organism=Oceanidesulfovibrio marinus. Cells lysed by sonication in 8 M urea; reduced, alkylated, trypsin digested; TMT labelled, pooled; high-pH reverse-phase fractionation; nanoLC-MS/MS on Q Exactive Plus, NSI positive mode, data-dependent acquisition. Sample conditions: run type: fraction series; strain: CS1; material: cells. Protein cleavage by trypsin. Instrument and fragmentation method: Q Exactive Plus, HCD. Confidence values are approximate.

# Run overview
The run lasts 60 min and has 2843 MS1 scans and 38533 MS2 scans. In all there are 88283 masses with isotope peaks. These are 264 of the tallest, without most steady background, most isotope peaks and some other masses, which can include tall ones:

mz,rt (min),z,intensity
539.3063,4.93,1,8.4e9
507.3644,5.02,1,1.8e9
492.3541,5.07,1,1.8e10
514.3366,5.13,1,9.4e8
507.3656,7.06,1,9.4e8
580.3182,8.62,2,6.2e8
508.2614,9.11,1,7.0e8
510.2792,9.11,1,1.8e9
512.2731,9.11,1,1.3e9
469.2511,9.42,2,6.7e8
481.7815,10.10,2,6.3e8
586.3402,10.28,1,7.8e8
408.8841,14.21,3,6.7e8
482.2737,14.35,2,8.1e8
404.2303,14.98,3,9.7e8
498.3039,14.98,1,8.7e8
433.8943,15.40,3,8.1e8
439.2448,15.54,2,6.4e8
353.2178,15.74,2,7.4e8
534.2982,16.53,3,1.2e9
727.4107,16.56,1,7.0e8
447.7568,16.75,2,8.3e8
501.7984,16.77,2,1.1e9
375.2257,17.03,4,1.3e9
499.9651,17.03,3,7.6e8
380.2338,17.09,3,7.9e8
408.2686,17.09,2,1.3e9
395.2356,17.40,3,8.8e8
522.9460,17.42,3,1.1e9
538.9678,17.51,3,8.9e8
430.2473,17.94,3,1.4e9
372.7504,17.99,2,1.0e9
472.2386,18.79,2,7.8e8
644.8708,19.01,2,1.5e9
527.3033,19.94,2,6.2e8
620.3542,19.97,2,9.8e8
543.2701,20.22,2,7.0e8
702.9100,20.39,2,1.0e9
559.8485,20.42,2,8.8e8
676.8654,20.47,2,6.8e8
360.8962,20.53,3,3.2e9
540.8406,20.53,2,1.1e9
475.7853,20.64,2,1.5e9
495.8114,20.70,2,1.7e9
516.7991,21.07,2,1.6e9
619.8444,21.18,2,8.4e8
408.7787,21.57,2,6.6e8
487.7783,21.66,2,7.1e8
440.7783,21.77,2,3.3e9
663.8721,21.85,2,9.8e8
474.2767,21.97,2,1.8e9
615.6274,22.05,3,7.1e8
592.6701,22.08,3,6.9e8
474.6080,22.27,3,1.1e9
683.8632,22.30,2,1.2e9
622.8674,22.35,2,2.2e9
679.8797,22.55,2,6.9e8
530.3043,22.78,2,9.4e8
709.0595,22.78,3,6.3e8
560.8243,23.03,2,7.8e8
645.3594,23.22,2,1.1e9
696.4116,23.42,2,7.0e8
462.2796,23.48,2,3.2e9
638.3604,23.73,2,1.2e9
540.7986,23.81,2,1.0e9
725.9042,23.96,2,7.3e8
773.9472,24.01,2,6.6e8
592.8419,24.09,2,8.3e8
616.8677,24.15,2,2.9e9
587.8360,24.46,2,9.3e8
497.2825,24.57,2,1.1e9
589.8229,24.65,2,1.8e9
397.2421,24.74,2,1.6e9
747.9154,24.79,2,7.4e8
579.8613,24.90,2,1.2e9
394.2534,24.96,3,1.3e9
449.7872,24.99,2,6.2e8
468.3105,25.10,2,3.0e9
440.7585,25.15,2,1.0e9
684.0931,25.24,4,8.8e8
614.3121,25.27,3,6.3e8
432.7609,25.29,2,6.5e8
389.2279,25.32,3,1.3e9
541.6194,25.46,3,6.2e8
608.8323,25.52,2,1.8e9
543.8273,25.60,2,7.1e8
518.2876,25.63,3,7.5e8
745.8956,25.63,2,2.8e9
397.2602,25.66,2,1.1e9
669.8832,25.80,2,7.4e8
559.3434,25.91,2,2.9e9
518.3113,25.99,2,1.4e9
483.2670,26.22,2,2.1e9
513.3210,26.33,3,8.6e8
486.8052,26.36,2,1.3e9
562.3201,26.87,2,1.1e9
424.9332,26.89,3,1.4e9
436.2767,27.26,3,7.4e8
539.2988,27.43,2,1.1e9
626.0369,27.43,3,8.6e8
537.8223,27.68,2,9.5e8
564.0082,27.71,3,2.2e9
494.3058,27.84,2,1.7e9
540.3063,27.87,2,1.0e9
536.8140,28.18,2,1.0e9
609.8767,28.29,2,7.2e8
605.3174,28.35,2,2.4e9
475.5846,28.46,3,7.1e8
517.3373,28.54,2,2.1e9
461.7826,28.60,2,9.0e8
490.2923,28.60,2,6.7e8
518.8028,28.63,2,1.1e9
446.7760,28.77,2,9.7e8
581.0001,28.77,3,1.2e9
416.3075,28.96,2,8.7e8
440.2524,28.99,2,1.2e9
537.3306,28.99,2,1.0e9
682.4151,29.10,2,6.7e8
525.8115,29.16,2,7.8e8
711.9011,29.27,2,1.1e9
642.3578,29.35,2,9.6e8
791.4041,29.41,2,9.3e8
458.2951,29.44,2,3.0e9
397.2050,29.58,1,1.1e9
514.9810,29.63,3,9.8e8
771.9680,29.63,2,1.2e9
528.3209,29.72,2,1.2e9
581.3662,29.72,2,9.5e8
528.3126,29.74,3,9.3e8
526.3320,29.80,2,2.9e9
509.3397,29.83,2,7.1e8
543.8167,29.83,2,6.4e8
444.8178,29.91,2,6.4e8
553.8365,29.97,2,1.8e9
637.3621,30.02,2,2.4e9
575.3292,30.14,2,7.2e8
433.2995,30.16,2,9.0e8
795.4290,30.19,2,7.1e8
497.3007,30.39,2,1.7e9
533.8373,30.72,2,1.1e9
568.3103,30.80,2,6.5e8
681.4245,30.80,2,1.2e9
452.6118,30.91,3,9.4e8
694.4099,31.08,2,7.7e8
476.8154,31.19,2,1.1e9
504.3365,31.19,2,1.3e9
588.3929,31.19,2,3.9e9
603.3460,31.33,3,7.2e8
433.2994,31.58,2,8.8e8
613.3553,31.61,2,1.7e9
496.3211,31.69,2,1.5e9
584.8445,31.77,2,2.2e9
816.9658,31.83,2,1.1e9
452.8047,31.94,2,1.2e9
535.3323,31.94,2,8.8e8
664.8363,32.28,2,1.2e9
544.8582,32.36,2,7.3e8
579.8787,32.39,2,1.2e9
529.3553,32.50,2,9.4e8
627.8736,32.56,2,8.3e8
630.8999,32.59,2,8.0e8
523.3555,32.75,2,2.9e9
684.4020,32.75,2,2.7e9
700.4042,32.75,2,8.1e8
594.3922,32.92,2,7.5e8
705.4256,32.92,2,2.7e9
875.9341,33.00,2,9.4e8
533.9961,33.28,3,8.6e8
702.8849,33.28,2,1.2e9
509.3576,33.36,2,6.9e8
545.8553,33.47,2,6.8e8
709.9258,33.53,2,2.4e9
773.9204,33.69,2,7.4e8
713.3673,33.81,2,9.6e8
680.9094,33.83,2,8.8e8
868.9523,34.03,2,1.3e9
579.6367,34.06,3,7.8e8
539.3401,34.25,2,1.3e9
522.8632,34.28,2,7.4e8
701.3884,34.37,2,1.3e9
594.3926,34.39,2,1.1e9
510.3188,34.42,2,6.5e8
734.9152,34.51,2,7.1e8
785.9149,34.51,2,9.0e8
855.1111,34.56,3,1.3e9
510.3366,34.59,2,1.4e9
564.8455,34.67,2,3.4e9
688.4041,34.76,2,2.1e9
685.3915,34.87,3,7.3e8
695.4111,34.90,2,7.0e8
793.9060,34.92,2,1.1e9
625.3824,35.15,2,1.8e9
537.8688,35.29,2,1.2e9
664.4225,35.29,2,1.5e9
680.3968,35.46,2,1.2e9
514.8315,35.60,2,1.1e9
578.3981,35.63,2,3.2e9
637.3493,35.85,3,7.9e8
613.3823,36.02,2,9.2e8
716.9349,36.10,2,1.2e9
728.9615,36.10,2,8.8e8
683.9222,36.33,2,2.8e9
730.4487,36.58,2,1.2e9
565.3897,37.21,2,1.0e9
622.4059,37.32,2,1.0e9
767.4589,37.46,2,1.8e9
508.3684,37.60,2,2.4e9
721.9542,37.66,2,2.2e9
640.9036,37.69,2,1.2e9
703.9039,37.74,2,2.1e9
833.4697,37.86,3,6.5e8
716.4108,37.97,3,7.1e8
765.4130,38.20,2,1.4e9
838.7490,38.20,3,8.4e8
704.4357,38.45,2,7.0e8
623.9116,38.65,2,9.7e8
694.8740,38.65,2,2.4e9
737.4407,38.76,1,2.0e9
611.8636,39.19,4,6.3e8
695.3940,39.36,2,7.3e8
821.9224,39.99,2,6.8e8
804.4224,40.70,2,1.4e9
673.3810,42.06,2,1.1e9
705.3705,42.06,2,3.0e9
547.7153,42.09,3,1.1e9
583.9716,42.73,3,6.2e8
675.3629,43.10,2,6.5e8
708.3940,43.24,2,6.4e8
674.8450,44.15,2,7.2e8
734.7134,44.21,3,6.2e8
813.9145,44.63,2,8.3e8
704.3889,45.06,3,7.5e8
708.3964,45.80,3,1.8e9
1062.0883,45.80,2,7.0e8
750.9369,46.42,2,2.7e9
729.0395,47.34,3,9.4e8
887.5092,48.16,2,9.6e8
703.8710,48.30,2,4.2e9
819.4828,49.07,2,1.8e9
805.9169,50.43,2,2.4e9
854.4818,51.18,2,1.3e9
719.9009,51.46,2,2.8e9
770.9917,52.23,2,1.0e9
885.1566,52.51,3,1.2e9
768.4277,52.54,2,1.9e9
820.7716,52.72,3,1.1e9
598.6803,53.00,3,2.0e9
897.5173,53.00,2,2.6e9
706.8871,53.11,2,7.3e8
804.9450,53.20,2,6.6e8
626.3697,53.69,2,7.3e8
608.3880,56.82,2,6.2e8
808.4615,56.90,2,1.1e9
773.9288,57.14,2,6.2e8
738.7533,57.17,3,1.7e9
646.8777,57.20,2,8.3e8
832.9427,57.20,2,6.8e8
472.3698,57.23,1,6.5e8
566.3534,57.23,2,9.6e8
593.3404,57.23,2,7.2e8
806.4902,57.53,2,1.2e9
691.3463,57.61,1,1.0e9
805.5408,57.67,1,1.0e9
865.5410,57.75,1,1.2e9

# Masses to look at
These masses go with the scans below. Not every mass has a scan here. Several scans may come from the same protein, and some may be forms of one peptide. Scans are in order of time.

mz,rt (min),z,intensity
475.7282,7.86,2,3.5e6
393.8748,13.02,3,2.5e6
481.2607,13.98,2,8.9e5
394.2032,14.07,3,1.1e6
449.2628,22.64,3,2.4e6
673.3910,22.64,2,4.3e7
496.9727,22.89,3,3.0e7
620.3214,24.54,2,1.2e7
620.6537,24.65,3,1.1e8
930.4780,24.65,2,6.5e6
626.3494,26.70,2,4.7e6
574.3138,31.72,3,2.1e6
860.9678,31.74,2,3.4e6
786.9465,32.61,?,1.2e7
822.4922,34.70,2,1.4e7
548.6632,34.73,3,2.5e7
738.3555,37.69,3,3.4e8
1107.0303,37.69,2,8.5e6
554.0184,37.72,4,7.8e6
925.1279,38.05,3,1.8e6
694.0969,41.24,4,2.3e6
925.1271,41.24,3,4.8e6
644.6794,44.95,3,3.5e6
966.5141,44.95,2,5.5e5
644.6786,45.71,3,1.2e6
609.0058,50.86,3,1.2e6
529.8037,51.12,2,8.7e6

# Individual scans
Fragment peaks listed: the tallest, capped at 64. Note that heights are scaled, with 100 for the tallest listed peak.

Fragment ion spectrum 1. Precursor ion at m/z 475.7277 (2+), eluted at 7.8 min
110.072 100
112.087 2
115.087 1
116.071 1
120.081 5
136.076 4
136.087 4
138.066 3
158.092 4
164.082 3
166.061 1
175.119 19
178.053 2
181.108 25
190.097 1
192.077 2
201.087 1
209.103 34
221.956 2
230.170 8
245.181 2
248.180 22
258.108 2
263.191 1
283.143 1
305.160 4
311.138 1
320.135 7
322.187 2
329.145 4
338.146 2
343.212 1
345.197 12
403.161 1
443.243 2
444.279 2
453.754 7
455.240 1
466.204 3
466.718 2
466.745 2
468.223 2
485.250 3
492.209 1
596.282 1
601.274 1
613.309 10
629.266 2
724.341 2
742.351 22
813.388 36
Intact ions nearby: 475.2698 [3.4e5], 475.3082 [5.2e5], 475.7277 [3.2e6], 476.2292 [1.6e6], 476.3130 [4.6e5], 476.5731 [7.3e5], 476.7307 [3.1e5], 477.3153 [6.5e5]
Suggested sequence: HAEQYFR [near certain]
From: Pyruvate kinase (pyk, A0A6P1ZEY1)
Interpreted peaks: immonium H at 110.072; immonium R-NH3 at 112.087; immonium F at 120.081; immonium Y at 136.076; y1-NH3 at 158.092; y1 at 175.119; a2 at 181.108; int AE at 201.087; b2 at 209.103; int EQ at 258.108; int YF-CO at 283.143; y2-NH3 at 305.160; int YF at 311.138; b3-H2O at 320.135; y2 at 322.187; int AEQ at 329.145; b3 at 338.146; b4 at 466.204; precursor-H2O²⁺ at 466.718; y3-NH3 at 468.223; y3 at 485.250; int AEQY at 492.209; y4-NH3 at 596.282; a5 at 601.274; y4 at 613.309; b5 at 629.266; y5-H2O at 724.341; y5 at 742.351; y6 at 813.388

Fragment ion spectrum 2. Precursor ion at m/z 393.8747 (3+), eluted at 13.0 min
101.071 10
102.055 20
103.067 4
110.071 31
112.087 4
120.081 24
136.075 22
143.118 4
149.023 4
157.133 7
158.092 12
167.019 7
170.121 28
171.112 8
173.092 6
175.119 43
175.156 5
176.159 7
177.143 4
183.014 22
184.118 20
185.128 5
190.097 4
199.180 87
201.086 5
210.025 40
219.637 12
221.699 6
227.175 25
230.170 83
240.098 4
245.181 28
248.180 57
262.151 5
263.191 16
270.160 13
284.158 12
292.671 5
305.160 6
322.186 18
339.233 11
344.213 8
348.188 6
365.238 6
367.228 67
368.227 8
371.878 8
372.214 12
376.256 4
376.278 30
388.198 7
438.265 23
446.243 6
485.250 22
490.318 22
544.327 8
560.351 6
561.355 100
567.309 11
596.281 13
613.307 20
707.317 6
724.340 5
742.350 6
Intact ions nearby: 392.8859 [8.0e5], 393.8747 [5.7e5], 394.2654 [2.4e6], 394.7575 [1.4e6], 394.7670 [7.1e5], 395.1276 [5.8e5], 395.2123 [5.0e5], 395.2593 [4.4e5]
Compared with scan 1, the neutral mass is about 229.16 Da heavier. Recurring here: scan 1's y1, y2, y3, y4 and y5. Shifted by that mass: scan 1's b2 to 438.265, b3 to 567.309.
Suggested sequence: [TMT6plex]-HAEQYFR [near certain]
From: Pyruvate kinase (pyk, A0A6P1ZEY1)
Interpreted peaks: immonium Q at 101.071; immonium E at 102.055; immonium H at 110.071; immonium R-NH3 at 112.087; immonium F at 120.081; immonium Y at 136.075; y1-NH3 at 158.092; y1 at 175.119; b1²⁺ at 184.118; b2²⁺ at 219.637; cleaved tag at 230.170; b3²⁺ at 284.158; y2-NH3 at 305.160; y2 at 322.186; a1 at 339.233; b4²⁺ at 348.188; b1 at 367.228; precursor-NH3³⁺ at 388.198; b2 at 438.265; y3 at 485.250; b3 at 567.309; y4-NH3 at 596.281; y4 at 613.307; y5-H2O at 724.340; y5 at 742.350

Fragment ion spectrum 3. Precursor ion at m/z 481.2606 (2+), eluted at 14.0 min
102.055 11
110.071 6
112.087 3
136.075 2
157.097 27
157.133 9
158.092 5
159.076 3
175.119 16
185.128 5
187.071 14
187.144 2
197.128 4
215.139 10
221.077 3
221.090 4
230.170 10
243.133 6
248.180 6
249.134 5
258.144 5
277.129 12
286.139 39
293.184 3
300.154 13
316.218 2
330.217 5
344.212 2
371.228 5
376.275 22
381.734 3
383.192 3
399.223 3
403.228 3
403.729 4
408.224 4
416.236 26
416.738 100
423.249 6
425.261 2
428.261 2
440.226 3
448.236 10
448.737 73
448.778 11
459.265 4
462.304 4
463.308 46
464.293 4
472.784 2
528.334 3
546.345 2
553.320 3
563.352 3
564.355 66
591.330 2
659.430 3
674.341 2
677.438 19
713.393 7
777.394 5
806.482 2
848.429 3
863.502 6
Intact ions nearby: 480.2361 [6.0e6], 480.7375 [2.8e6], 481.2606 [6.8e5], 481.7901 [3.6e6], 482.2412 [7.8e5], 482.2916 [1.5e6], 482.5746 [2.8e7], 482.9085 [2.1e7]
Suggested sequence: LADAVM[Oxidation]VAR [toss-up]
From: Pyruvate kinase (pyk, A0A6P1ZEY1), if the peptide is right
Interpreted peaks: immonium R-NH3 at 112.087; a2 at 157.133; y1-NH3 at 158.092; y1 at 175.119; b2 at 185.128; b3 at 300.154; y4-CH4SO at 428.261; y5 at 591.330; y7-CH4SO at 713.393; y7 at 777.394; y8 at 848.429

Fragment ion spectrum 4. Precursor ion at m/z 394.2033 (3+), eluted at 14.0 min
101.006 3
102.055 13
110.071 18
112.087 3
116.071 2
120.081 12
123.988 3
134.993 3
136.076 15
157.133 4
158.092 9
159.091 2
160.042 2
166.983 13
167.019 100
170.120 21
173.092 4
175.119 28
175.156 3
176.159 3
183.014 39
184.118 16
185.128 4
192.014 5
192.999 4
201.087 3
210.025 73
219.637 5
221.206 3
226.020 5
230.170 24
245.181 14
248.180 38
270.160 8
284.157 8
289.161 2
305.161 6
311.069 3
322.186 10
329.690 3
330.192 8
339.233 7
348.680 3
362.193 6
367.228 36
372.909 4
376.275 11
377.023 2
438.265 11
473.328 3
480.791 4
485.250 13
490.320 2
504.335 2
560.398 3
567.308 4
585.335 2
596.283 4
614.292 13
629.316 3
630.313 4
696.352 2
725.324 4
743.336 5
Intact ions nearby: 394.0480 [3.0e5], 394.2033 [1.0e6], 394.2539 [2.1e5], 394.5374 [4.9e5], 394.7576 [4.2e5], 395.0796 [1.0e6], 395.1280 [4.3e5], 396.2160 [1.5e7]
Against scan 2, this peptide measures about 0.99 Da heavier. Shared peaks include scan 2's b1²⁺, b2, b2²⁺, b3, b3²⁺, y1, y2 and y3. Moved by the same mass, divided by the ion's charge: scan 2's b4²⁺ to 348.680, y4 to 614.292, y5 to 743.336.
Suggested sequence: [TMT6plex]-HAEQ[Deamidated]YFR [near certain]
From: Pyruvate kinase (pyk, A0A6P1ZEY1)
Interpreted peaks: immonium E at 102.055; immonium H at 110.071; immonium R-NH3 at 112.087; immonium F at 120.081; immonium Y at 136.076; y1-NH3 at 158.092; y1 at 175.119; b1²⁺ at 184.118; b2²⁺ at 219.637; cleaved tag at 230.170; b3²⁺ at 284.157; y2-NH3 at 305.161; y2 at 322.186; a1 at 339.233; b4²⁺ at 348.680; b1 at 367.228; b2 at 438.265; y3 at 485.250; b3 at 567.308; y4-H2O at 596.283; y4 at 614.292; b4 at 696.352; y5-H2O at 725.324; y5 at 743.336

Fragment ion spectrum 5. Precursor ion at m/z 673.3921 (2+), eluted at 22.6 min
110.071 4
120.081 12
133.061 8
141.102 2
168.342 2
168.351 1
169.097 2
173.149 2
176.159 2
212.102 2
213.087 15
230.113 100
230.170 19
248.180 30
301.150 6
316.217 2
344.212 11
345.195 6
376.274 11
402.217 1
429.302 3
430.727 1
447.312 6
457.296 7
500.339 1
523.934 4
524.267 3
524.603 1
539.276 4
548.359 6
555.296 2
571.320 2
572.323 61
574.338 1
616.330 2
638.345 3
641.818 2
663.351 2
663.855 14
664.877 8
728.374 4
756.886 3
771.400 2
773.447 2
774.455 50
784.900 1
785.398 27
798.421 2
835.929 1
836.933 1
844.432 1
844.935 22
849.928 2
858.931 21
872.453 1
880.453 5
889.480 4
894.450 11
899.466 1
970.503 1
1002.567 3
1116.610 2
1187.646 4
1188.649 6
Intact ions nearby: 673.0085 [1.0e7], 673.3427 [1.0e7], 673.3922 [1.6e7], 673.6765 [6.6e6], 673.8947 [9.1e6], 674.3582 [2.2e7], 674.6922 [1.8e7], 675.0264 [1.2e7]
Suggested sequence: [TMT6plex]-NLDPETAK[TMT6plex] [near certain]
From: Flagellar motor switch protein FliG (fliG, A0A6P1ZDN9)
Interpreted peaks: cleaved tag at 230.170; a1 at 316.217; b1 at 344.212; y1 at 376.274; a2 at 429.302; y2 at 447.312; b2 at 457.296; y3 at 548.359; b3-NH3 at 555.296; b3 at 572.323; precursor-NH3²⁺ at 664.877; y5 at 774.455; b5 at 798.421; y6-NH3 at 872.453; y6 at 889.480; b6 at 899.466; b7 at 970.503; y7 at 1002.567

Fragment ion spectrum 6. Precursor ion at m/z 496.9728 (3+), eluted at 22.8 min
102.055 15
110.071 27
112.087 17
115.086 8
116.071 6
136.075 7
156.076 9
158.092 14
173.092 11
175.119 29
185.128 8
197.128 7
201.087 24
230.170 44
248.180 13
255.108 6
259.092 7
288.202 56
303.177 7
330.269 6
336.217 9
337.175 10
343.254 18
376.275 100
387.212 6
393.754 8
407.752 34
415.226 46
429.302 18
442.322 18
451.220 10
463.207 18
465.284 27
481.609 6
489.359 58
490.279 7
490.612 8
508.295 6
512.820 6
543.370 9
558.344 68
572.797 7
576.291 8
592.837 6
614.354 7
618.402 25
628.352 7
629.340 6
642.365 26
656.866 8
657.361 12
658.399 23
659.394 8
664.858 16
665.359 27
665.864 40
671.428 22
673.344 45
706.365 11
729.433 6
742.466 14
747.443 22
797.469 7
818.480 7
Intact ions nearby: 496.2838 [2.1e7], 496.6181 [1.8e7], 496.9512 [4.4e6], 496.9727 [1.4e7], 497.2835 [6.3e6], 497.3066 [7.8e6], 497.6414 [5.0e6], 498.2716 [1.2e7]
Suggested sequence: unknown

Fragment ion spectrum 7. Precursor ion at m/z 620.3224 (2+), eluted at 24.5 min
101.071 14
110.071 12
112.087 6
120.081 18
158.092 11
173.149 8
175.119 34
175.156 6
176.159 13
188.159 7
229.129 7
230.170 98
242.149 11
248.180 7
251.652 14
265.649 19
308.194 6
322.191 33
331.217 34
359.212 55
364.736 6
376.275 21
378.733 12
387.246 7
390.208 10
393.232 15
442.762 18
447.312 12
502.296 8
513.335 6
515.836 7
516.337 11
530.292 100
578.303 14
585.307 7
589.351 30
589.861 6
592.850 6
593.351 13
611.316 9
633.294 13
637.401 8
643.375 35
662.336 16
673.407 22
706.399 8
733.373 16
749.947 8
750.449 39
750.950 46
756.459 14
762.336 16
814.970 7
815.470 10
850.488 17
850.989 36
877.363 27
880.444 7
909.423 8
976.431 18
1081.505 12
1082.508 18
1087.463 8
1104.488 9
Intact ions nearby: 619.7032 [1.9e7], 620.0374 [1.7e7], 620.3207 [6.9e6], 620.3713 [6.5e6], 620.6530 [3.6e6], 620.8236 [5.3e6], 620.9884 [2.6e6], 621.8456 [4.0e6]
Suggested sequence: [TMT6plex]-TMAEAFNAR [near certain]
From: Universal stress protein (DQK91_14310, A0A6P1ZG32)
Interpreted peaks: immonium R-NH3 at 112.087; immonium F at 120.081; y1-NH3 at 158.092; y1 at 175.119; y2-NH3 at 229.129; cleaved tag at 230.170; b1 at 331.217; y5 at 578.303; precursor-H2O²⁺ at 611.316; b4 at 662.336; b5 at 733.373; b6 at 880.444; y8 at 909.423

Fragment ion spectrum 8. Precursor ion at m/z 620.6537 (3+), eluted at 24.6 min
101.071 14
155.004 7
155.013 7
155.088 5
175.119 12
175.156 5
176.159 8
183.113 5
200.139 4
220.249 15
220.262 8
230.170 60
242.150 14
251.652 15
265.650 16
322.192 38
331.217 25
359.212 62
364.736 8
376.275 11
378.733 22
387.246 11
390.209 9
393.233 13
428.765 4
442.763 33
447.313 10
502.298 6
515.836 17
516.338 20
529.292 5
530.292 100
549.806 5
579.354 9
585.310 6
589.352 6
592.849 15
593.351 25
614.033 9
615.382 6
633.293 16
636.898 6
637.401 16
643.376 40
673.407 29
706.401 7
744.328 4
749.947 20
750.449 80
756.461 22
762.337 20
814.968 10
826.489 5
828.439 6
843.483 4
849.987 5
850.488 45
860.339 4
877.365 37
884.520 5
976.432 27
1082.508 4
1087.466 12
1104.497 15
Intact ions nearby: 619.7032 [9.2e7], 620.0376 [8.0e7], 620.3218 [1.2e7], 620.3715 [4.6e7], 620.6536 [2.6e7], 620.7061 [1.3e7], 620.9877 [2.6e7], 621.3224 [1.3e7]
Suggested sequence: [TMT6plex]-YHILQVDENETNR [near certain]
From: Universal stress protein (DQK91_14310, A0A6P1ZG32)
Interpreted peaks: immonium Q at 101.071; y1 at 175.119; cleaved tag at 230.170; int LQ at 242.150; b2²⁺ at 265.650; b3²⁺ at 322.192; b4²⁺ at 378.733; y3 at 390.209; b1 at 393.233; b5²⁺ at 442.763; a2 at 502.298; b2 at 530.292; b7²⁺ at 549.806; a3 at 615.382; y5 at 633.293; b3 at 643.376; y6-H2O at 744.328; b4 at 756.461; y6 at 762.337; y7-NH3 at 860.339; y7 at 877.365; b5 at 884.520; y8 at 976.432; y9-NH3 at 1087.466; y9 at 1104.497

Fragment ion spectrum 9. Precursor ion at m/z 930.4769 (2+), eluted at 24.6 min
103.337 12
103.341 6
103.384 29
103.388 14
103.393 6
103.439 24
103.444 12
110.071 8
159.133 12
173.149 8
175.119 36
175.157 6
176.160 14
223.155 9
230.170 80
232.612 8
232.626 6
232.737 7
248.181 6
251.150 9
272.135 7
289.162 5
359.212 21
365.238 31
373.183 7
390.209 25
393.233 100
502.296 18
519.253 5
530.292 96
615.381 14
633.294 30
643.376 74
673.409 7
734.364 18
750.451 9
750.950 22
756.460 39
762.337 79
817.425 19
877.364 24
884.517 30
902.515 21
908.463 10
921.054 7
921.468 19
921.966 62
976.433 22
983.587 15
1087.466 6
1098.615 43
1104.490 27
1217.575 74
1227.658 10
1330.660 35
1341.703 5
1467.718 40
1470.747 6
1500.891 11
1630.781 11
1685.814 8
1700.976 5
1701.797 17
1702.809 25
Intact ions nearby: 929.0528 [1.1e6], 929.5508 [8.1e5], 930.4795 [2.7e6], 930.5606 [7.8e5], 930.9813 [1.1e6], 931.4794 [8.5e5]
The same neutral mass as scan 8, at another charge and at about the same time. Shared peaks include that scan's b5, y1, y3, y5, y6, y7, y8 and y9.
Suggested sequence: [TMT6plex]-YHILQVDENETNR [near certain]
From: Universal stress protein (DQK91_14310, A0A6P1ZG32)
Interpreted peaks: immonium H at 110.071; y1 at 175.119; int HI-CO at 223.155; cleaved tag at 230.170; int HI at 251.150; y2-NH3 at 272.135; y2 at 289.162; a1 at 365.238; y3-NH3 at 373.183; y3 at 390.209; b1 at 393.233; a2 at 502.296; y4 at 519.253; b2 at 530.292; a3 at 615.381; y5 at 633.294; b3 at 643.376; y12²⁺ at 734.364; b4 at 756.460; y6 at 762.337; y7 at 877.364; b5 at 884.517; precursor-H2O²⁺ at 921.468; precursor-NH3²⁺ at 921.966; y8 at 976.433; b6 at 983.587; y9-NH3 at 1087.466; b7 at 1098.615; y9 at 1104.490; y10 at 1217.575; b8 at 1227.658; y11 at 1330.660; b9 at 1341.703; y12 at 1467.718; b10 at 1470.747

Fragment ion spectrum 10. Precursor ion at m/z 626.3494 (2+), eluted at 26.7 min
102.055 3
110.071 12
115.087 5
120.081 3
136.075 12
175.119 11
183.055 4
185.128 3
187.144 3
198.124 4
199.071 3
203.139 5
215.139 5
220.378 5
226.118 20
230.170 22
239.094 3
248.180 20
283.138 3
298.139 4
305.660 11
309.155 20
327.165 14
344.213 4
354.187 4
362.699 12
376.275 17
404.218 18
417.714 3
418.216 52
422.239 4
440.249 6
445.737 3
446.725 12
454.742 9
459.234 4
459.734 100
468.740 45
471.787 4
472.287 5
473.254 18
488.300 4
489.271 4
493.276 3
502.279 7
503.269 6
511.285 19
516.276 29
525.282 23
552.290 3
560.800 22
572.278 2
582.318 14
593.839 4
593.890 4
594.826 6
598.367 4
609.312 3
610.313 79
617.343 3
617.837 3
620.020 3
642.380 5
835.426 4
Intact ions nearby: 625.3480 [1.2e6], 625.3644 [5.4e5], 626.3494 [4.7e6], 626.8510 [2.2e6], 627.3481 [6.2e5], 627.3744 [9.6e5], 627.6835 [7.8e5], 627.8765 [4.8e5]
Suggested sequence: [TMT6plex]-NEHPQTLAL [near certain]
From: Flagellar motor switch protein FliG (fliG, A0A6P1ZDN9)
Interpreted peaks: immonium E at 102.055; immonium H at 110.071; y2-H2O at 185.128; int TL-CO at 187.144; int PQ-CO at 198.124; y2 at 203.139; int TL at 215.139; int PQ at 226.118; cleaved tag at 230.170; int PQT-H2O at 309.155; int PQT at 327.165; b1 at 344.213; b4²⁺ at 354.187; b5²⁺ at 418.216; int PQTL at 440.249; y8-H2O²⁺ at 445.737; y8²⁺ at 454.742; b6-H2O²⁺ at 459.734; b6²⁺ at 468.740; b2 at 473.254; int PQTLA at 511.285; b7-H2O²⁺ at 516.276; b7²⁺ at 525.282; b8-NH3²⁺ at 552.290; b8²⁺ at 560.800; a3 at 582.318; b3 at 610.313; precursor-H2O²⁺ at 617.343; precursor-NH3²⁺ at 617.837; y6 at 642.380; b5 at 835.426

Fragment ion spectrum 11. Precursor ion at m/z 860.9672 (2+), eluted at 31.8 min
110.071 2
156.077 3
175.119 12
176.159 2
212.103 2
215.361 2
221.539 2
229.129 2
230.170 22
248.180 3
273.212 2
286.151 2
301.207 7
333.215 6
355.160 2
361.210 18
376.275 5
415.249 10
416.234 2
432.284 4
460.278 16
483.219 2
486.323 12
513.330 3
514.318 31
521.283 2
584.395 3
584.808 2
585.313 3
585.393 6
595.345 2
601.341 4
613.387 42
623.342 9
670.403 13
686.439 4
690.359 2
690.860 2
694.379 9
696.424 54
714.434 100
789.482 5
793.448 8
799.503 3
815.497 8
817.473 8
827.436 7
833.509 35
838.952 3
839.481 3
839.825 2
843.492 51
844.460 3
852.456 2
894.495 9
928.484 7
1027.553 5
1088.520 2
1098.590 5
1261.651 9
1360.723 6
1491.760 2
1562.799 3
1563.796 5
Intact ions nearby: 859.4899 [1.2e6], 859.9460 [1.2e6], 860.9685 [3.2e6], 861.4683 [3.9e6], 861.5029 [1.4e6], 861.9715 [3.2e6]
Suggested sequence: [TMT6plex]-MVYAVTPEQQVAR [near certain]
From: Pyruvate kinase (pyk, A0A6P1ZEY1)
Interpreted peaks: y1 at 175.119; y2-NH3 at 229.129; cleaved tag at 230.170; a1 at 333.215; int PEQ at 355.160; b1 at 361.210; a2 at 432.284; b2 at 460.278; int PEQQ at 483.219; a3 at 595.345; y5 at 601.341; b3 at 623.342; b4 at 694.379; b5 at 793.448; y7 at 827.436; precursor-NH3²⁺ at 852.456; b6 at 894.495; y8 at 928.484; y9 at 1027.553; y10 at 1098.590; y11 at 1261.651; y12 at 1360.723

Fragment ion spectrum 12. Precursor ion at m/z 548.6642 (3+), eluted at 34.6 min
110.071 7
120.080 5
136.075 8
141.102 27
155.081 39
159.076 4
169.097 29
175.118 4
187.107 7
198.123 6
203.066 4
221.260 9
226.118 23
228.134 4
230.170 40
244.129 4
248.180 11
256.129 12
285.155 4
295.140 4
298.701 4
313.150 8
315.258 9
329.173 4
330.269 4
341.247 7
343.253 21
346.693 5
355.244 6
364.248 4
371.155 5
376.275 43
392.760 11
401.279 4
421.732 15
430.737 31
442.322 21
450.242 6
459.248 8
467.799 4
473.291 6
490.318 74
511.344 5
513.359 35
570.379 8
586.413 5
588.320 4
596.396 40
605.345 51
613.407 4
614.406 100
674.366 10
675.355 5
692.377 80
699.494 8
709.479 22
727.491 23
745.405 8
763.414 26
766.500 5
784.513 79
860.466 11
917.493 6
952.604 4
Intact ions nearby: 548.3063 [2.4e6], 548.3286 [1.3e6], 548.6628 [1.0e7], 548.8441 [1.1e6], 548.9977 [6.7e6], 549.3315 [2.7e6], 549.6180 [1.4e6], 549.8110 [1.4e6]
Suggested sequence: [TMT6plex]-IVATIGPASN[Deamidated]NK[TMT6plex] [near certain]
From: Pyruvate kinase (pyk, A0A6P1ZEY1)
Interpreted peaks: int PA-CO at 141.102; int GP at 155.081; int AS at 159.076; int PA at 169.097; int SN[Deamidated] at 203.066; int GPA at 226.118; cleaved tag at 230.170; int PAS at 256.129; int GPAS at 313.150; a1 at 315.258; b1 at 343.253; y4²⁺ at 346.693; int PASN[Deamidated] at 371.155; y1 at 376.275; y6-H2O²⁺ at 421.732; y6²⁺ at 430.737; b2 at 442.322; y7-H2O²⁺ at 450.242; y7²⁺ at 459.248; y2-NH3 at 473.291; y2 at 490.318; b3 at 513.359; a4 at 586.413; y3-NH3 at 588.320; b4-H2O at 596.396; y3 at 605.345; b4 at 614.406; y4-H2O at 674.366; y4-NH3 at 675.355; y4 at 692.377; a5 at 699.494; b5-H2O at 709.479; b5 at 727.491; y5-H2O at 745.405; y5 at 763.414; b6-H2O at 766.500; b6 at 784.513; y6 at 860.466; y7 at 917.493; b8 at 952.604

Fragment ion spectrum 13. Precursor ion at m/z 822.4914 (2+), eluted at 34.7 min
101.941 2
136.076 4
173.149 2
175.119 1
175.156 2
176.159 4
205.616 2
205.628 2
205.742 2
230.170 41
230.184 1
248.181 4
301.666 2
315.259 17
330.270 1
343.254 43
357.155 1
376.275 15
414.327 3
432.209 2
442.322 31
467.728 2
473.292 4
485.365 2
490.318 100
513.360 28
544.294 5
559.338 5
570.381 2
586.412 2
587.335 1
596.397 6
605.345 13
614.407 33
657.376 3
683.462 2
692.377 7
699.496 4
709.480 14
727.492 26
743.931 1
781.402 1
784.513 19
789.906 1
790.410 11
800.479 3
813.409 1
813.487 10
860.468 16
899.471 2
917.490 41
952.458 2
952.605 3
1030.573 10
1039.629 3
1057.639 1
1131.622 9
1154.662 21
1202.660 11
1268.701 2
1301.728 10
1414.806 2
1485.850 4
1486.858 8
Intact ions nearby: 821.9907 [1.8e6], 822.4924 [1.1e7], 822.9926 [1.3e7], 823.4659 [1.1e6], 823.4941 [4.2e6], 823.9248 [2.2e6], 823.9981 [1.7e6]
Same neutral mass as scan 12, at another charge and at about the same time. Recurring here: scan 12's b6, b8, y1, y2, y3, y4, y6 and y7.
Suggested sequence: [TMT6plex]-IVATIGPASN[Deamidated]NK[TMT6plex] [near certain]
From: Pyruvate kinase (pyk, A0A6P1ZEY1)
Interpreted peaks: cleaved tag at 230.170; a1 at 315.259; b1 at 343.254; y1 at 376.275; a2 at 414.327; b2 at 442.322; y2-NH3 at 473.292; a3 at 485.365; y2 at 490.318; b3 at 513.360; a4 at 586.412; y3-H2O at 587.335; b4-H2O at 596.397; y3 at 605.345; b4 at 614.407; y4 at 692.377; a5 at 699.496; b5-H2O at 709.480; b5 at 727.492; b6 at 784.513; precursor-H2O²⁺ at 813.487; y6 at 860.468; y7-H2O at 899.471; y7 at 917.490; b8 at 952.605; y8 at 1030.573; b9 at 1039.629; y9 at 1131.622; b10 at 1154.662; y10 at 1202.660; b11 at 1268.701; y11 at 1301.728

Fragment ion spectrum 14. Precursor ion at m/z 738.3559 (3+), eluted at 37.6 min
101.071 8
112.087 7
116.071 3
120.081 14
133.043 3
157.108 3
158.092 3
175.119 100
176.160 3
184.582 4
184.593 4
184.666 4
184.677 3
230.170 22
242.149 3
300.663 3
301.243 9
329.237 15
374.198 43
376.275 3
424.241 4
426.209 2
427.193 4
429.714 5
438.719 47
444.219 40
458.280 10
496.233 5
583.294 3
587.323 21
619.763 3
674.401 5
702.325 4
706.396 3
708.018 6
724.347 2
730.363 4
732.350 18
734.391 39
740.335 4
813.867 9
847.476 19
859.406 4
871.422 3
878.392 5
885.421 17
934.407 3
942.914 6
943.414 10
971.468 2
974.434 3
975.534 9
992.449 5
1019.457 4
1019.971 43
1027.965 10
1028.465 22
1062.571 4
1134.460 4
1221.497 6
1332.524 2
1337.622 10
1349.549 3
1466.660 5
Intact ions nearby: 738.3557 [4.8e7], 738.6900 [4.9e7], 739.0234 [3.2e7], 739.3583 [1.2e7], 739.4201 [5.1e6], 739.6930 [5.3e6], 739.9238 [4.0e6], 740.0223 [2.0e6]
Suggested sequence: [TMT6plex]-VEEFIQSC[Carbamidomethyl]DEFRPGDR [near certain]
From: Pyruvate kinase (pyk, A0A6P1ZEY1)
Interpreted peaks: immonium Q at 101.071; immonium R-NH3 at 112.087; immonium F at 120.081; immonium C(cam) at 133.043; y1-H2O at 157.108; y1-NH3 at 158.092; y1 at 175.119; cleaved tag at 230.170; int IQ at 242.149; y5²⁺ at 300.663; a1 at 301.243; b1 at 329.237; y6²⁺ at 374.198; y4-H2O at 426.209; y4-NH3 at 427.193; y7-H2O²⁺ at 429.714; y7²⁺ at 438.719; y4 at 444.219; b2 at 458.280; y8²⁺ at 496.233; y5-NH3 at 583.294; b3 at 587.323; y10²⁺ at 619.763; a4 at 706.396; y6-NH3 at 730.363; precursor-H2O³⁺ at 732.350; b4 at 734.391; y12²⁺ at 740.335; y13²⁺ at 813.867; b5 at 847.476; y7-NH3 at 859.406; y14²⁺ at 878.392; b12²⁺ at 885.421; y15-NH3²⁺ at 934.407; y15²⁺ at 942.914; y15²⁺ iso1 at 943.414; y8-NH3 at 974.434; b6 at 975.534; b15²⁺ at 1019.971; b7 at 1062.571; y9-NH3 at 1134.460; y10-NH3 at 1221.497; b9 at 1337.622; y11-NH3 at 1349.549; b10 at 1466.660

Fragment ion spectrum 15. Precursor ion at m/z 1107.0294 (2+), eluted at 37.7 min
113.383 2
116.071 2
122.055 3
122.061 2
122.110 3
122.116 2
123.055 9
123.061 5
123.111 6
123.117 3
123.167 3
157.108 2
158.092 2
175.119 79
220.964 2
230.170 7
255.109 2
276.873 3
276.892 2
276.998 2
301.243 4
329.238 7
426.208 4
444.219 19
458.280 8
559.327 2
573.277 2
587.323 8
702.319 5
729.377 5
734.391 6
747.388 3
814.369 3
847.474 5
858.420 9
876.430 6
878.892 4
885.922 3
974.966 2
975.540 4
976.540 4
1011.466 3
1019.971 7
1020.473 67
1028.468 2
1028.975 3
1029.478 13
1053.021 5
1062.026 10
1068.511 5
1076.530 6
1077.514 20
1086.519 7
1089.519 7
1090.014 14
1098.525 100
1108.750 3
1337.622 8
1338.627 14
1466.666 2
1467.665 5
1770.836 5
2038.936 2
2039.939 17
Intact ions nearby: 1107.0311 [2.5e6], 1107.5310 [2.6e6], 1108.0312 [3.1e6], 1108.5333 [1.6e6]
Same neutral mass as scan 14, in a different charge state and at about the same time. Shared peaks include scan 14's b4, b5, b6, b9, b10, b15²⁺, y1 and y4.
Suggested sequence: [TMT6plex]-VEEFIQSC[Carbamidomethyl]DEFRPGDR [near certain]
From: Pyruvate kinase (pyk, A0A6P1ZEY1)
Interpreted peaks: y1-H2O at 157.108; y1-NH3 at 158.092; y1 at 175.119; cleaved tag at 230.170; a1 at 301.243; b1 at 329.238; y4-H2O at 426.208; y4 at 444.219; b2 at 458.280; a3 at 559.327; b3 at 587.323; y6-H2O at 729.377; b4 at 734.391; y6 at 747.388; b5 at 847.474; y7-H2O at 858.420; y7 at 876.430; b6 at 975.540; b6 iso1 at 976.540; b15-NH3²⁺ at 1011.466; b15²⁺ at 1019.971; b9 at 1337.622; b10 at 1466.666; b15 at 2038.936

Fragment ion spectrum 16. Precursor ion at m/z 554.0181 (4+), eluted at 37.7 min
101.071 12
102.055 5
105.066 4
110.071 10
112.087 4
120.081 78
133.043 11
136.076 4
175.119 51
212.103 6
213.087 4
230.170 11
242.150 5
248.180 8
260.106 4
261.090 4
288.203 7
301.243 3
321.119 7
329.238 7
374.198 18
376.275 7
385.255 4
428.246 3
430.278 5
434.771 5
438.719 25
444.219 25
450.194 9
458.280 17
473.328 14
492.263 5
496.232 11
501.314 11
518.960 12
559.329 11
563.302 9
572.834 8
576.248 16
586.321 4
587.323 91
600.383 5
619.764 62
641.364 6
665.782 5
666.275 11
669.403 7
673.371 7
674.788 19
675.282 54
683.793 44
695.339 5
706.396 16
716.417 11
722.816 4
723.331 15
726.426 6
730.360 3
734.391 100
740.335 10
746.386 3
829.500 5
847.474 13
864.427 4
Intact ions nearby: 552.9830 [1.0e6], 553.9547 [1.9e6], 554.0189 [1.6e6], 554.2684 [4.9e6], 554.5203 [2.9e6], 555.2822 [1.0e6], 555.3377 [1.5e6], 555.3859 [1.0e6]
Same neutral mass as scan 15, at another charge and at about the same time. The peaks in common include scan 15's b1, b2, b3, b4, b5, y1 and y4.
Suggested sequence: [TMT6plex]-VEEFIQSC[Carbamidomethyl]DEFRPGDR [near certain]
From: Pyruvate kinase (pyk, A0A6P1ZEY1)
Interpreted peaks: immonium Q at 101.071; immonium E at 102.055; immonium R-NH3 at 112.087; immonium F at 120.081; immonium C(cam) at 133.043; y1 at 175.119; cleaved tag at 230.170; int IQ at 242.150; a1 at 301.243; b1 at 329.238; y6²⁺ at 374.198; y7²⁺ at 438.719; y4 at 444.219; b2 at 458.280; y8²⁺ at 496.232; a3 at 559.329; y9²⁺ at 576.248; b3 at 587.323; y10²⁺ at 619.764; y11-H2O²⁺ at 674.788; y11-NH3²⁺ at 675.282; y11²⁺ at 683.793; a4 at 706.396; y6-NH3 at 730.360; b4 at 734.391; y12²⁺ at 740.335; b5 at 847.474

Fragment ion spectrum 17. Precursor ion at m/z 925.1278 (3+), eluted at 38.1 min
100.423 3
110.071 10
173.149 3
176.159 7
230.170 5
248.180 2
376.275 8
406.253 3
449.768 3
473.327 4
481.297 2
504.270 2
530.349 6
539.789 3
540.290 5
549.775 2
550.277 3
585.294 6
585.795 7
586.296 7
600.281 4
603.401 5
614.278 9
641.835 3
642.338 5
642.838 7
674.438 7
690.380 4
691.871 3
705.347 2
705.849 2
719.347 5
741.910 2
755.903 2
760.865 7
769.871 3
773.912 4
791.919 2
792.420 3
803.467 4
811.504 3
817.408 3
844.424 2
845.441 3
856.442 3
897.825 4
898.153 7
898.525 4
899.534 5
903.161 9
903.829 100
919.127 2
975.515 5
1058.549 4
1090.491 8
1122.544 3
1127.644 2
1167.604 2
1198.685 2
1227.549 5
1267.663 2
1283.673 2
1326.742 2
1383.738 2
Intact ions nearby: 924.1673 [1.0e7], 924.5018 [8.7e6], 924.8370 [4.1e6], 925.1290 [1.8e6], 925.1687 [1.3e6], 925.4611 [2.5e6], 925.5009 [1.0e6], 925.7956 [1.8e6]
Suggested sequence: [TMT6plex]-EVEQEMDHPLTIM[Oxidation]GDLC[Carbamidomethyl]GPK[TMT6plex] [near certain]
From: Pyruvate kinase (pyk, A0A6P1ZEY1)
Interpreted peaks: immonium H at 110.071; cleaved tag at 230.170; y1 at 376.275; y2 at 473.327; y3 at 530.349; b8²⁺ at 614.278; y4 at 690.380; b10²⁺ at 719.347; y12-CH4SO²⁺ at 741.910; b11-H2O²⁺ at 760.865; b11²⁺ at 769.871; y12²⁺ at 773.912; y5 at 803.467; b12-H2O²⁺ at 817.408; b5 at 844.424; precursor-H2O³⁺ at 919.127; y7 at 975.515; y8-CH4SO at 1058.549; b7 at 1090.491; y8 at 1122.544; b8 at 1227.549

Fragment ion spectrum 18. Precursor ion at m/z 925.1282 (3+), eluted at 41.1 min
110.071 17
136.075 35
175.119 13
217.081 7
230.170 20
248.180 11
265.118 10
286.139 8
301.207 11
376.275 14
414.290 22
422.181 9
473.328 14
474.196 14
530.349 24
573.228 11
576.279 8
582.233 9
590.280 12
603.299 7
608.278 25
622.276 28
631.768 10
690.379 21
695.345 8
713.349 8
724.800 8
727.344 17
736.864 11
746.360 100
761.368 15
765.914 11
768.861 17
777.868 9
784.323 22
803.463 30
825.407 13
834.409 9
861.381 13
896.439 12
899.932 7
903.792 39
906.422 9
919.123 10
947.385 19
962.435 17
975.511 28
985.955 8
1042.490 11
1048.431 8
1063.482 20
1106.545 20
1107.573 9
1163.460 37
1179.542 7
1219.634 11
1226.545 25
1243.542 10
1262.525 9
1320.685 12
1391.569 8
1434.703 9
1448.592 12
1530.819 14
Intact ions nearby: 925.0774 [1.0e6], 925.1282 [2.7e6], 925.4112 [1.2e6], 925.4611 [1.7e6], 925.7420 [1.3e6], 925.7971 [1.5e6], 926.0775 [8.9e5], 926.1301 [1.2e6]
Same precursor as scan 17, but 3 min later. A modification may sit on another residue here, which would move the fragments between the two sites. Recurring here: that scan's y1, y2, y3, y4, y5 and y7.
Suggested sequence: [TMT6plex]-EVEQEM[Oxidation]DHPLTIMGDLC[Carbamidomethyl]GPK[TMT6plex] [near certain]
From: Pyruvate kinase (pyk, A0A6P1ZEY1)
Interpreted peaks: immonium H at 110.071; cleaved tag at 230.170; int GDL at 286.139; y1 at 376.275; y2 at 473.328; y3 at 530.349; b8²⁺ at 622.276; y4 at 690.379; b10²⁺ at 727.344; y12²⁺ at 765.914; b11-H2O²⁺ at 768.861; b11²⁺ at 777.868; y5 at 803.463; b12-H2O²⁺ at 825.407; b12²⁺ at 834.409; b13²⁺ at 899.932; precursor-CH4SO³⁺ at 903.792; precursor-H2O³⁺ at 919.123; y7 at 975.511; b15²⁺ at 985.955; b16²⁺ at 1042.490; y8 at 1106.545; b8-CH4SO at 1179.542; y9 at 1219.634; b8 at 1243.542; y10 at 1320.685; y12 at 1530.819

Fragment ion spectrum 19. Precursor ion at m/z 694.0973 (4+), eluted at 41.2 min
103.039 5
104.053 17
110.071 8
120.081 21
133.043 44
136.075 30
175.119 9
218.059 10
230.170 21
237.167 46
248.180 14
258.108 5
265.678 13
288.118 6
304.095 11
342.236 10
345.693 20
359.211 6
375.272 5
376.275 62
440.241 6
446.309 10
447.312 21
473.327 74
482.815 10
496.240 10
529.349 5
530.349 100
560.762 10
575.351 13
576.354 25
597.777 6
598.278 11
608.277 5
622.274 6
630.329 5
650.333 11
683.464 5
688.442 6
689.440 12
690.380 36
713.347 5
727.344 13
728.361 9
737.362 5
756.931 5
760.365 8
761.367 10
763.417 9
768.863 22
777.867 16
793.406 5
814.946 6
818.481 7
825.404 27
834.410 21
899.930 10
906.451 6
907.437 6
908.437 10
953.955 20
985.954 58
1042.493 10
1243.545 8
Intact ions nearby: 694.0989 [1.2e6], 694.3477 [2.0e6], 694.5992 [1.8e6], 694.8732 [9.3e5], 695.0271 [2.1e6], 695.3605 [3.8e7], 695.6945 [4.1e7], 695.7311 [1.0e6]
Same neutral mass as scan 17, at another charge, but 3 min later. A modification may sit on another residue here, which would move the fragments between the two sites. The peaks in common include that scan's y1, y2, y3 and y4.
Suggested sequence: [TMT6plex]-EVEQEM[Oxidation]DHPLTIMGDLC[Carbamidomethyl]GPK[TMT6plex] [near certain]
From: Pyruvate kinase (pyk, A0A6P1ZEY1)
Interpreted peaks: immonium M at 104.053; immonium H at 110.071; immonium C(cam) at 133.043; int C[Carbamidomethyl]G at 218.059; cleaved tag at 230.170; y2²⁺ at 237.167; int EQ at 258.108; y3²⁺ at 265.678; int MGD at 304.095; y4²⁺ at 345.693; b1 at 359.211; y1 at 376.275; y2 at 473.327; y3 at 530.349; b8²⁺ at 622.274; y4 at 690.380; b10²⁺ at 727.344; b11-H2O²⁺ at 768.863; b11²⁺ at 777.867; b12-H2O²⁺ at 825.404; b12²⁺ at 834.410; b13²⁺ at 899.930; b15²⁺ at 985.954; b16²⁺ at 1042.493; b8 at 1243.545

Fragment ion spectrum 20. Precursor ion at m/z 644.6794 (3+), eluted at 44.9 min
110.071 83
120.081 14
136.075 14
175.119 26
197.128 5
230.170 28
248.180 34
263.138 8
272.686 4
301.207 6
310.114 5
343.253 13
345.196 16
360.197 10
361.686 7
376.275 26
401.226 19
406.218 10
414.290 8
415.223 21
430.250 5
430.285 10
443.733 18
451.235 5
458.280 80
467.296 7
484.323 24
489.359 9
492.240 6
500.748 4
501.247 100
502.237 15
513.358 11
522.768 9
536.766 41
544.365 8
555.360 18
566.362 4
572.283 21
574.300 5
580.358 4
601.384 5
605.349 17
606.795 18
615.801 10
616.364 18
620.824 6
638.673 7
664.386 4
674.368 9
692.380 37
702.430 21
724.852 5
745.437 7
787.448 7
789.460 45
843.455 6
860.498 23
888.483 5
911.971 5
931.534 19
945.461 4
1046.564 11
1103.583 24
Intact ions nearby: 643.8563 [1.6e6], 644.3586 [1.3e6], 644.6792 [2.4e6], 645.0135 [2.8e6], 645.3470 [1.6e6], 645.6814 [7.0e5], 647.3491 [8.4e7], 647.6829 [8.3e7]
Suggested sequence: [TMT6plex]-LN[Deamidated]FSHGDAASFAPVIR [near certain]
From: Pyruvate kinase (pyk, A0A6P1ZEY1)
Interpreted peaks: immonium H at 110.071; immonium F at 120.081; y1 at 175.119; int PV at 197.128; cleaved tag at 230.170; int HGD at 310.114; b1 at 343.253; b5-H2O²⁺ at 406.218; b5²⁺ at 415.223; a2 at 430.285; b6²⁺ at 443.733; b2 at 458.280; y4-NH3 at 467.296; y4 at 484.323; b7-H2O²⁺ at 492.240; b7²⁺ at 501.247; b8²⁺ at 536.766; y5 at 555.360; b9²⁺ at 572.283; b3 at 605.349; b10-H2O²⁺ at 606.795; b10²⁺ at 615.801; y12²⁺ at 620.824; precursor-H2O³⁺ at 638.673; a4 at 664.386; b4-H2O at 674.368; b4 at 692.380; y6 at 702.430; b12²⁺ at 724.852; y7 at 789.460; y8 at 860.498; y9 at 931.534; y10 at 1046.564; y11 at 1103.583

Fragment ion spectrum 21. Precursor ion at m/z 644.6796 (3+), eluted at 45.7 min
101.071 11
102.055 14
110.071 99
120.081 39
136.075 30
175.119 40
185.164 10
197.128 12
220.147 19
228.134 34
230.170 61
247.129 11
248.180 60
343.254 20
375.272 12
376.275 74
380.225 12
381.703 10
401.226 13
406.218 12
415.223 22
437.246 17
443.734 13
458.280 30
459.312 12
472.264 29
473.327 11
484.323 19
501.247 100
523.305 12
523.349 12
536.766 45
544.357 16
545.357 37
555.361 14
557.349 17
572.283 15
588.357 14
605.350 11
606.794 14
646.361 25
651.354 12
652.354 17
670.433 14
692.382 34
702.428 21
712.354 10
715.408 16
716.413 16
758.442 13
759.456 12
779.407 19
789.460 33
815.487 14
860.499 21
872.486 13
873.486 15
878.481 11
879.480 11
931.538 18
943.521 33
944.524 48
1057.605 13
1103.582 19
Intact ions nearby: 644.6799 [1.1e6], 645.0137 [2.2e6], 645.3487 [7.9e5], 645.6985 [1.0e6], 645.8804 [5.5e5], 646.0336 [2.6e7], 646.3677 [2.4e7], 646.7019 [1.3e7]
The same precursor as scan 20. Recurring here: that scan's y1, y4, y5, y6, y7, y8, y9 and y11.
Suggested sequence: [TMT6plex]-LN[Deamidated]FSHGDAASFAPVIR [near certain]
From: Pyruvate kinase (pyk, A0A6P1ZEY1)
Interpreted peaks: immonium H at 110.071; immonium F at 120.081; y1 at 175.119; int PV at 197.128; cleaved tag at 230.170; b1 at 343.254; b5-H2O²⁺ at 406.218; b5²⁺ at 415.223; b6²⁺ at 443.734; b2 at 458.280; y4 at 484.323; b7²⁺ at 501.247; b8²⁺ at 536.766; y5 at 555.361; b9²⁺ at 572.283; b3 at 605.350; b10-H2O²⁺ at 606.794; b4 at 692.382; y6 at 702.428; y7 at 789.460; y8 at 860.499; y9 at 931.538; y11 at 1103.582

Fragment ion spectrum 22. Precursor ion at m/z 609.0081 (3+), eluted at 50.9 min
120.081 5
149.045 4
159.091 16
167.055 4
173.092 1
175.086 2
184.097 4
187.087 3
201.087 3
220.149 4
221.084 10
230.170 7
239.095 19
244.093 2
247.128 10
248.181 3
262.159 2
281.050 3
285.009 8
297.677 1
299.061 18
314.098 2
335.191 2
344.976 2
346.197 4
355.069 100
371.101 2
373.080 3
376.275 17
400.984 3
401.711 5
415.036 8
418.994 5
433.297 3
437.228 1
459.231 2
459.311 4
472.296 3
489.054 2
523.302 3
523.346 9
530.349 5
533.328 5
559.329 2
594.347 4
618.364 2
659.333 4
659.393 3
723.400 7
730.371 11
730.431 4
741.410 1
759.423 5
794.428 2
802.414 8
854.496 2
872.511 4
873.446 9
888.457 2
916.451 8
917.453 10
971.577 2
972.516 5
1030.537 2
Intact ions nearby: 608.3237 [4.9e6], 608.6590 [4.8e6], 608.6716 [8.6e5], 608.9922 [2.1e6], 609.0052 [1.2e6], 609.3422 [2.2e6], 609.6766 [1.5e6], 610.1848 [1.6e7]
Suggested sequence: [TMT6plex]-EISNEDLTMALK[TMT6plex] picked at isotope +3 [likely]
From: Flagellar motor switch protein FliG (fliG, A0A6P1ZDN9), if the peptide is right
Interpreted peaks: cleaved tag at 230.170; y1 at 376.275; b2 at 472.296; b3 at 559.329; y11-H2O²⁺ at 723.400; b5 at 802.414

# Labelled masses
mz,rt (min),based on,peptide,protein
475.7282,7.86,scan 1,HAEQYFR,pyk
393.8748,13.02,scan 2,[TMT6plex]-HAEQYFR,pyk
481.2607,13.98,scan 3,LADAVM[Oxidation]VAR (uncertain),"pyk, if the peptide is right"
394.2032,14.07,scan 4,[TMT6plex]-HAEQ[Deamidated]YFR,pyk
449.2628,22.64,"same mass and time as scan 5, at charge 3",[TMT6plex]-NLDPETAK[TMT6plex],fliG
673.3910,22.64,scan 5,[TMT6plex]-NLDPETAK[TMT6plex],fliG
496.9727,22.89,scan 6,unassigned,-
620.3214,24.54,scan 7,[TMT6plex]-TMAEAFNAR,Universal stress protein (A0A6P1ZG32)
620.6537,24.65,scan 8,[TMT6plex]-YHILQVDENETNR,Universal stress protein (A0A6P1ZG32)
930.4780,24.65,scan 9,[TMT6plex]-YHILQVDENETNR,Universal stress protein (A0A6P1ZG32)
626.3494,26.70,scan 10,[TMT6plex]-NEHPQTLAL,fliG
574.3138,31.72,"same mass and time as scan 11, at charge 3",[TMT6plex]-MVYAVTPEQQVAR,pyk
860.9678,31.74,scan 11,[TMT6plex]-MVYAVTPEQQVAR,pyk
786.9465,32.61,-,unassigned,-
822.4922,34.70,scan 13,[TMT6plex]-IVATIGPASN[Deamidated]NK[TMT6plex],pyk
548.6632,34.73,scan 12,[TMT6plex]-IVATIGPASN[Deamidated]NK[TMT6plex],pyk
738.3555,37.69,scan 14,[TMT6plex]-VEEFIQSC[Carbamidomethyl]DEFRPGDR,pyk
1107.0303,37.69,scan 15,[TMT6plex]-VEEFIQSC[Carbamidomethyl]DEFRPGDR,pyk
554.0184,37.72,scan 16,[TMT6plex]-VEEFIQSC[Carbamidomethyl]DEFRPGDR,pyk
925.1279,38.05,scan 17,[TMT6plex]-EVEQEMDHPLTIM[Oxidation]GDLC[Carbamidomethyl]GPK[TMT6plex],pyk
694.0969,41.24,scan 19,[TMT6plex]-EVEQEM[Oxidation]DHPLTIMGDLC[Carbamidomethyl]GPK[TMT6plex],pyk
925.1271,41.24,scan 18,[TMT6plex]-EVEQEM[Oxidation]DHPLTIMGDLC[Carbamidomethyl]GPK[TMT6plex],pyk
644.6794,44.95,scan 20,[TMT6plex]-LN[Deamidated]FSHGDAASFAPVIR,pyk
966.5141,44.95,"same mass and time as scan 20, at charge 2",[TMT6plex]-LN[Deamidated]FSHGDAASFAPVIR,pyk
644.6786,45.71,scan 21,[TMT6plex]-LN[Deamidated]FSHGDAASFAPVIR,pyk
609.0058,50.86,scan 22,[TMT6plex]-EISNEDLTMALK[TMT6plex] picked at isotope +3 (uncertain),"fliG, if the peptide is right"
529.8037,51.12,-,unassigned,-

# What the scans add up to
- Scans 1, 2, 4, 11, 12, 13, 14, 15, 16, 17, 18, 19, 20 and 21: 6 peptides of Pyruvate kinase (pyk, A0A6P1ZEY1). These scans cover residues 5-16, 32-47, 51-70, 335-341, 397-409 and 433-448 of its 473 residues. Scan 3 may belong here too.
- Scans 5 and 10: 2 peptides of Flagellar motor switch protein FliG (fliG, A0A6P1ZDN9). These scans cover residues 85-92 and 124-132 of its 333 residues. Scan 22 may belong here too.
- Scans 7, 8 and 9: 2 peptides of Universal stress protein (DQK91_14310, A0A6P1ZG32). These scans cover residues 26-34 and 47-59 of its 149 residues.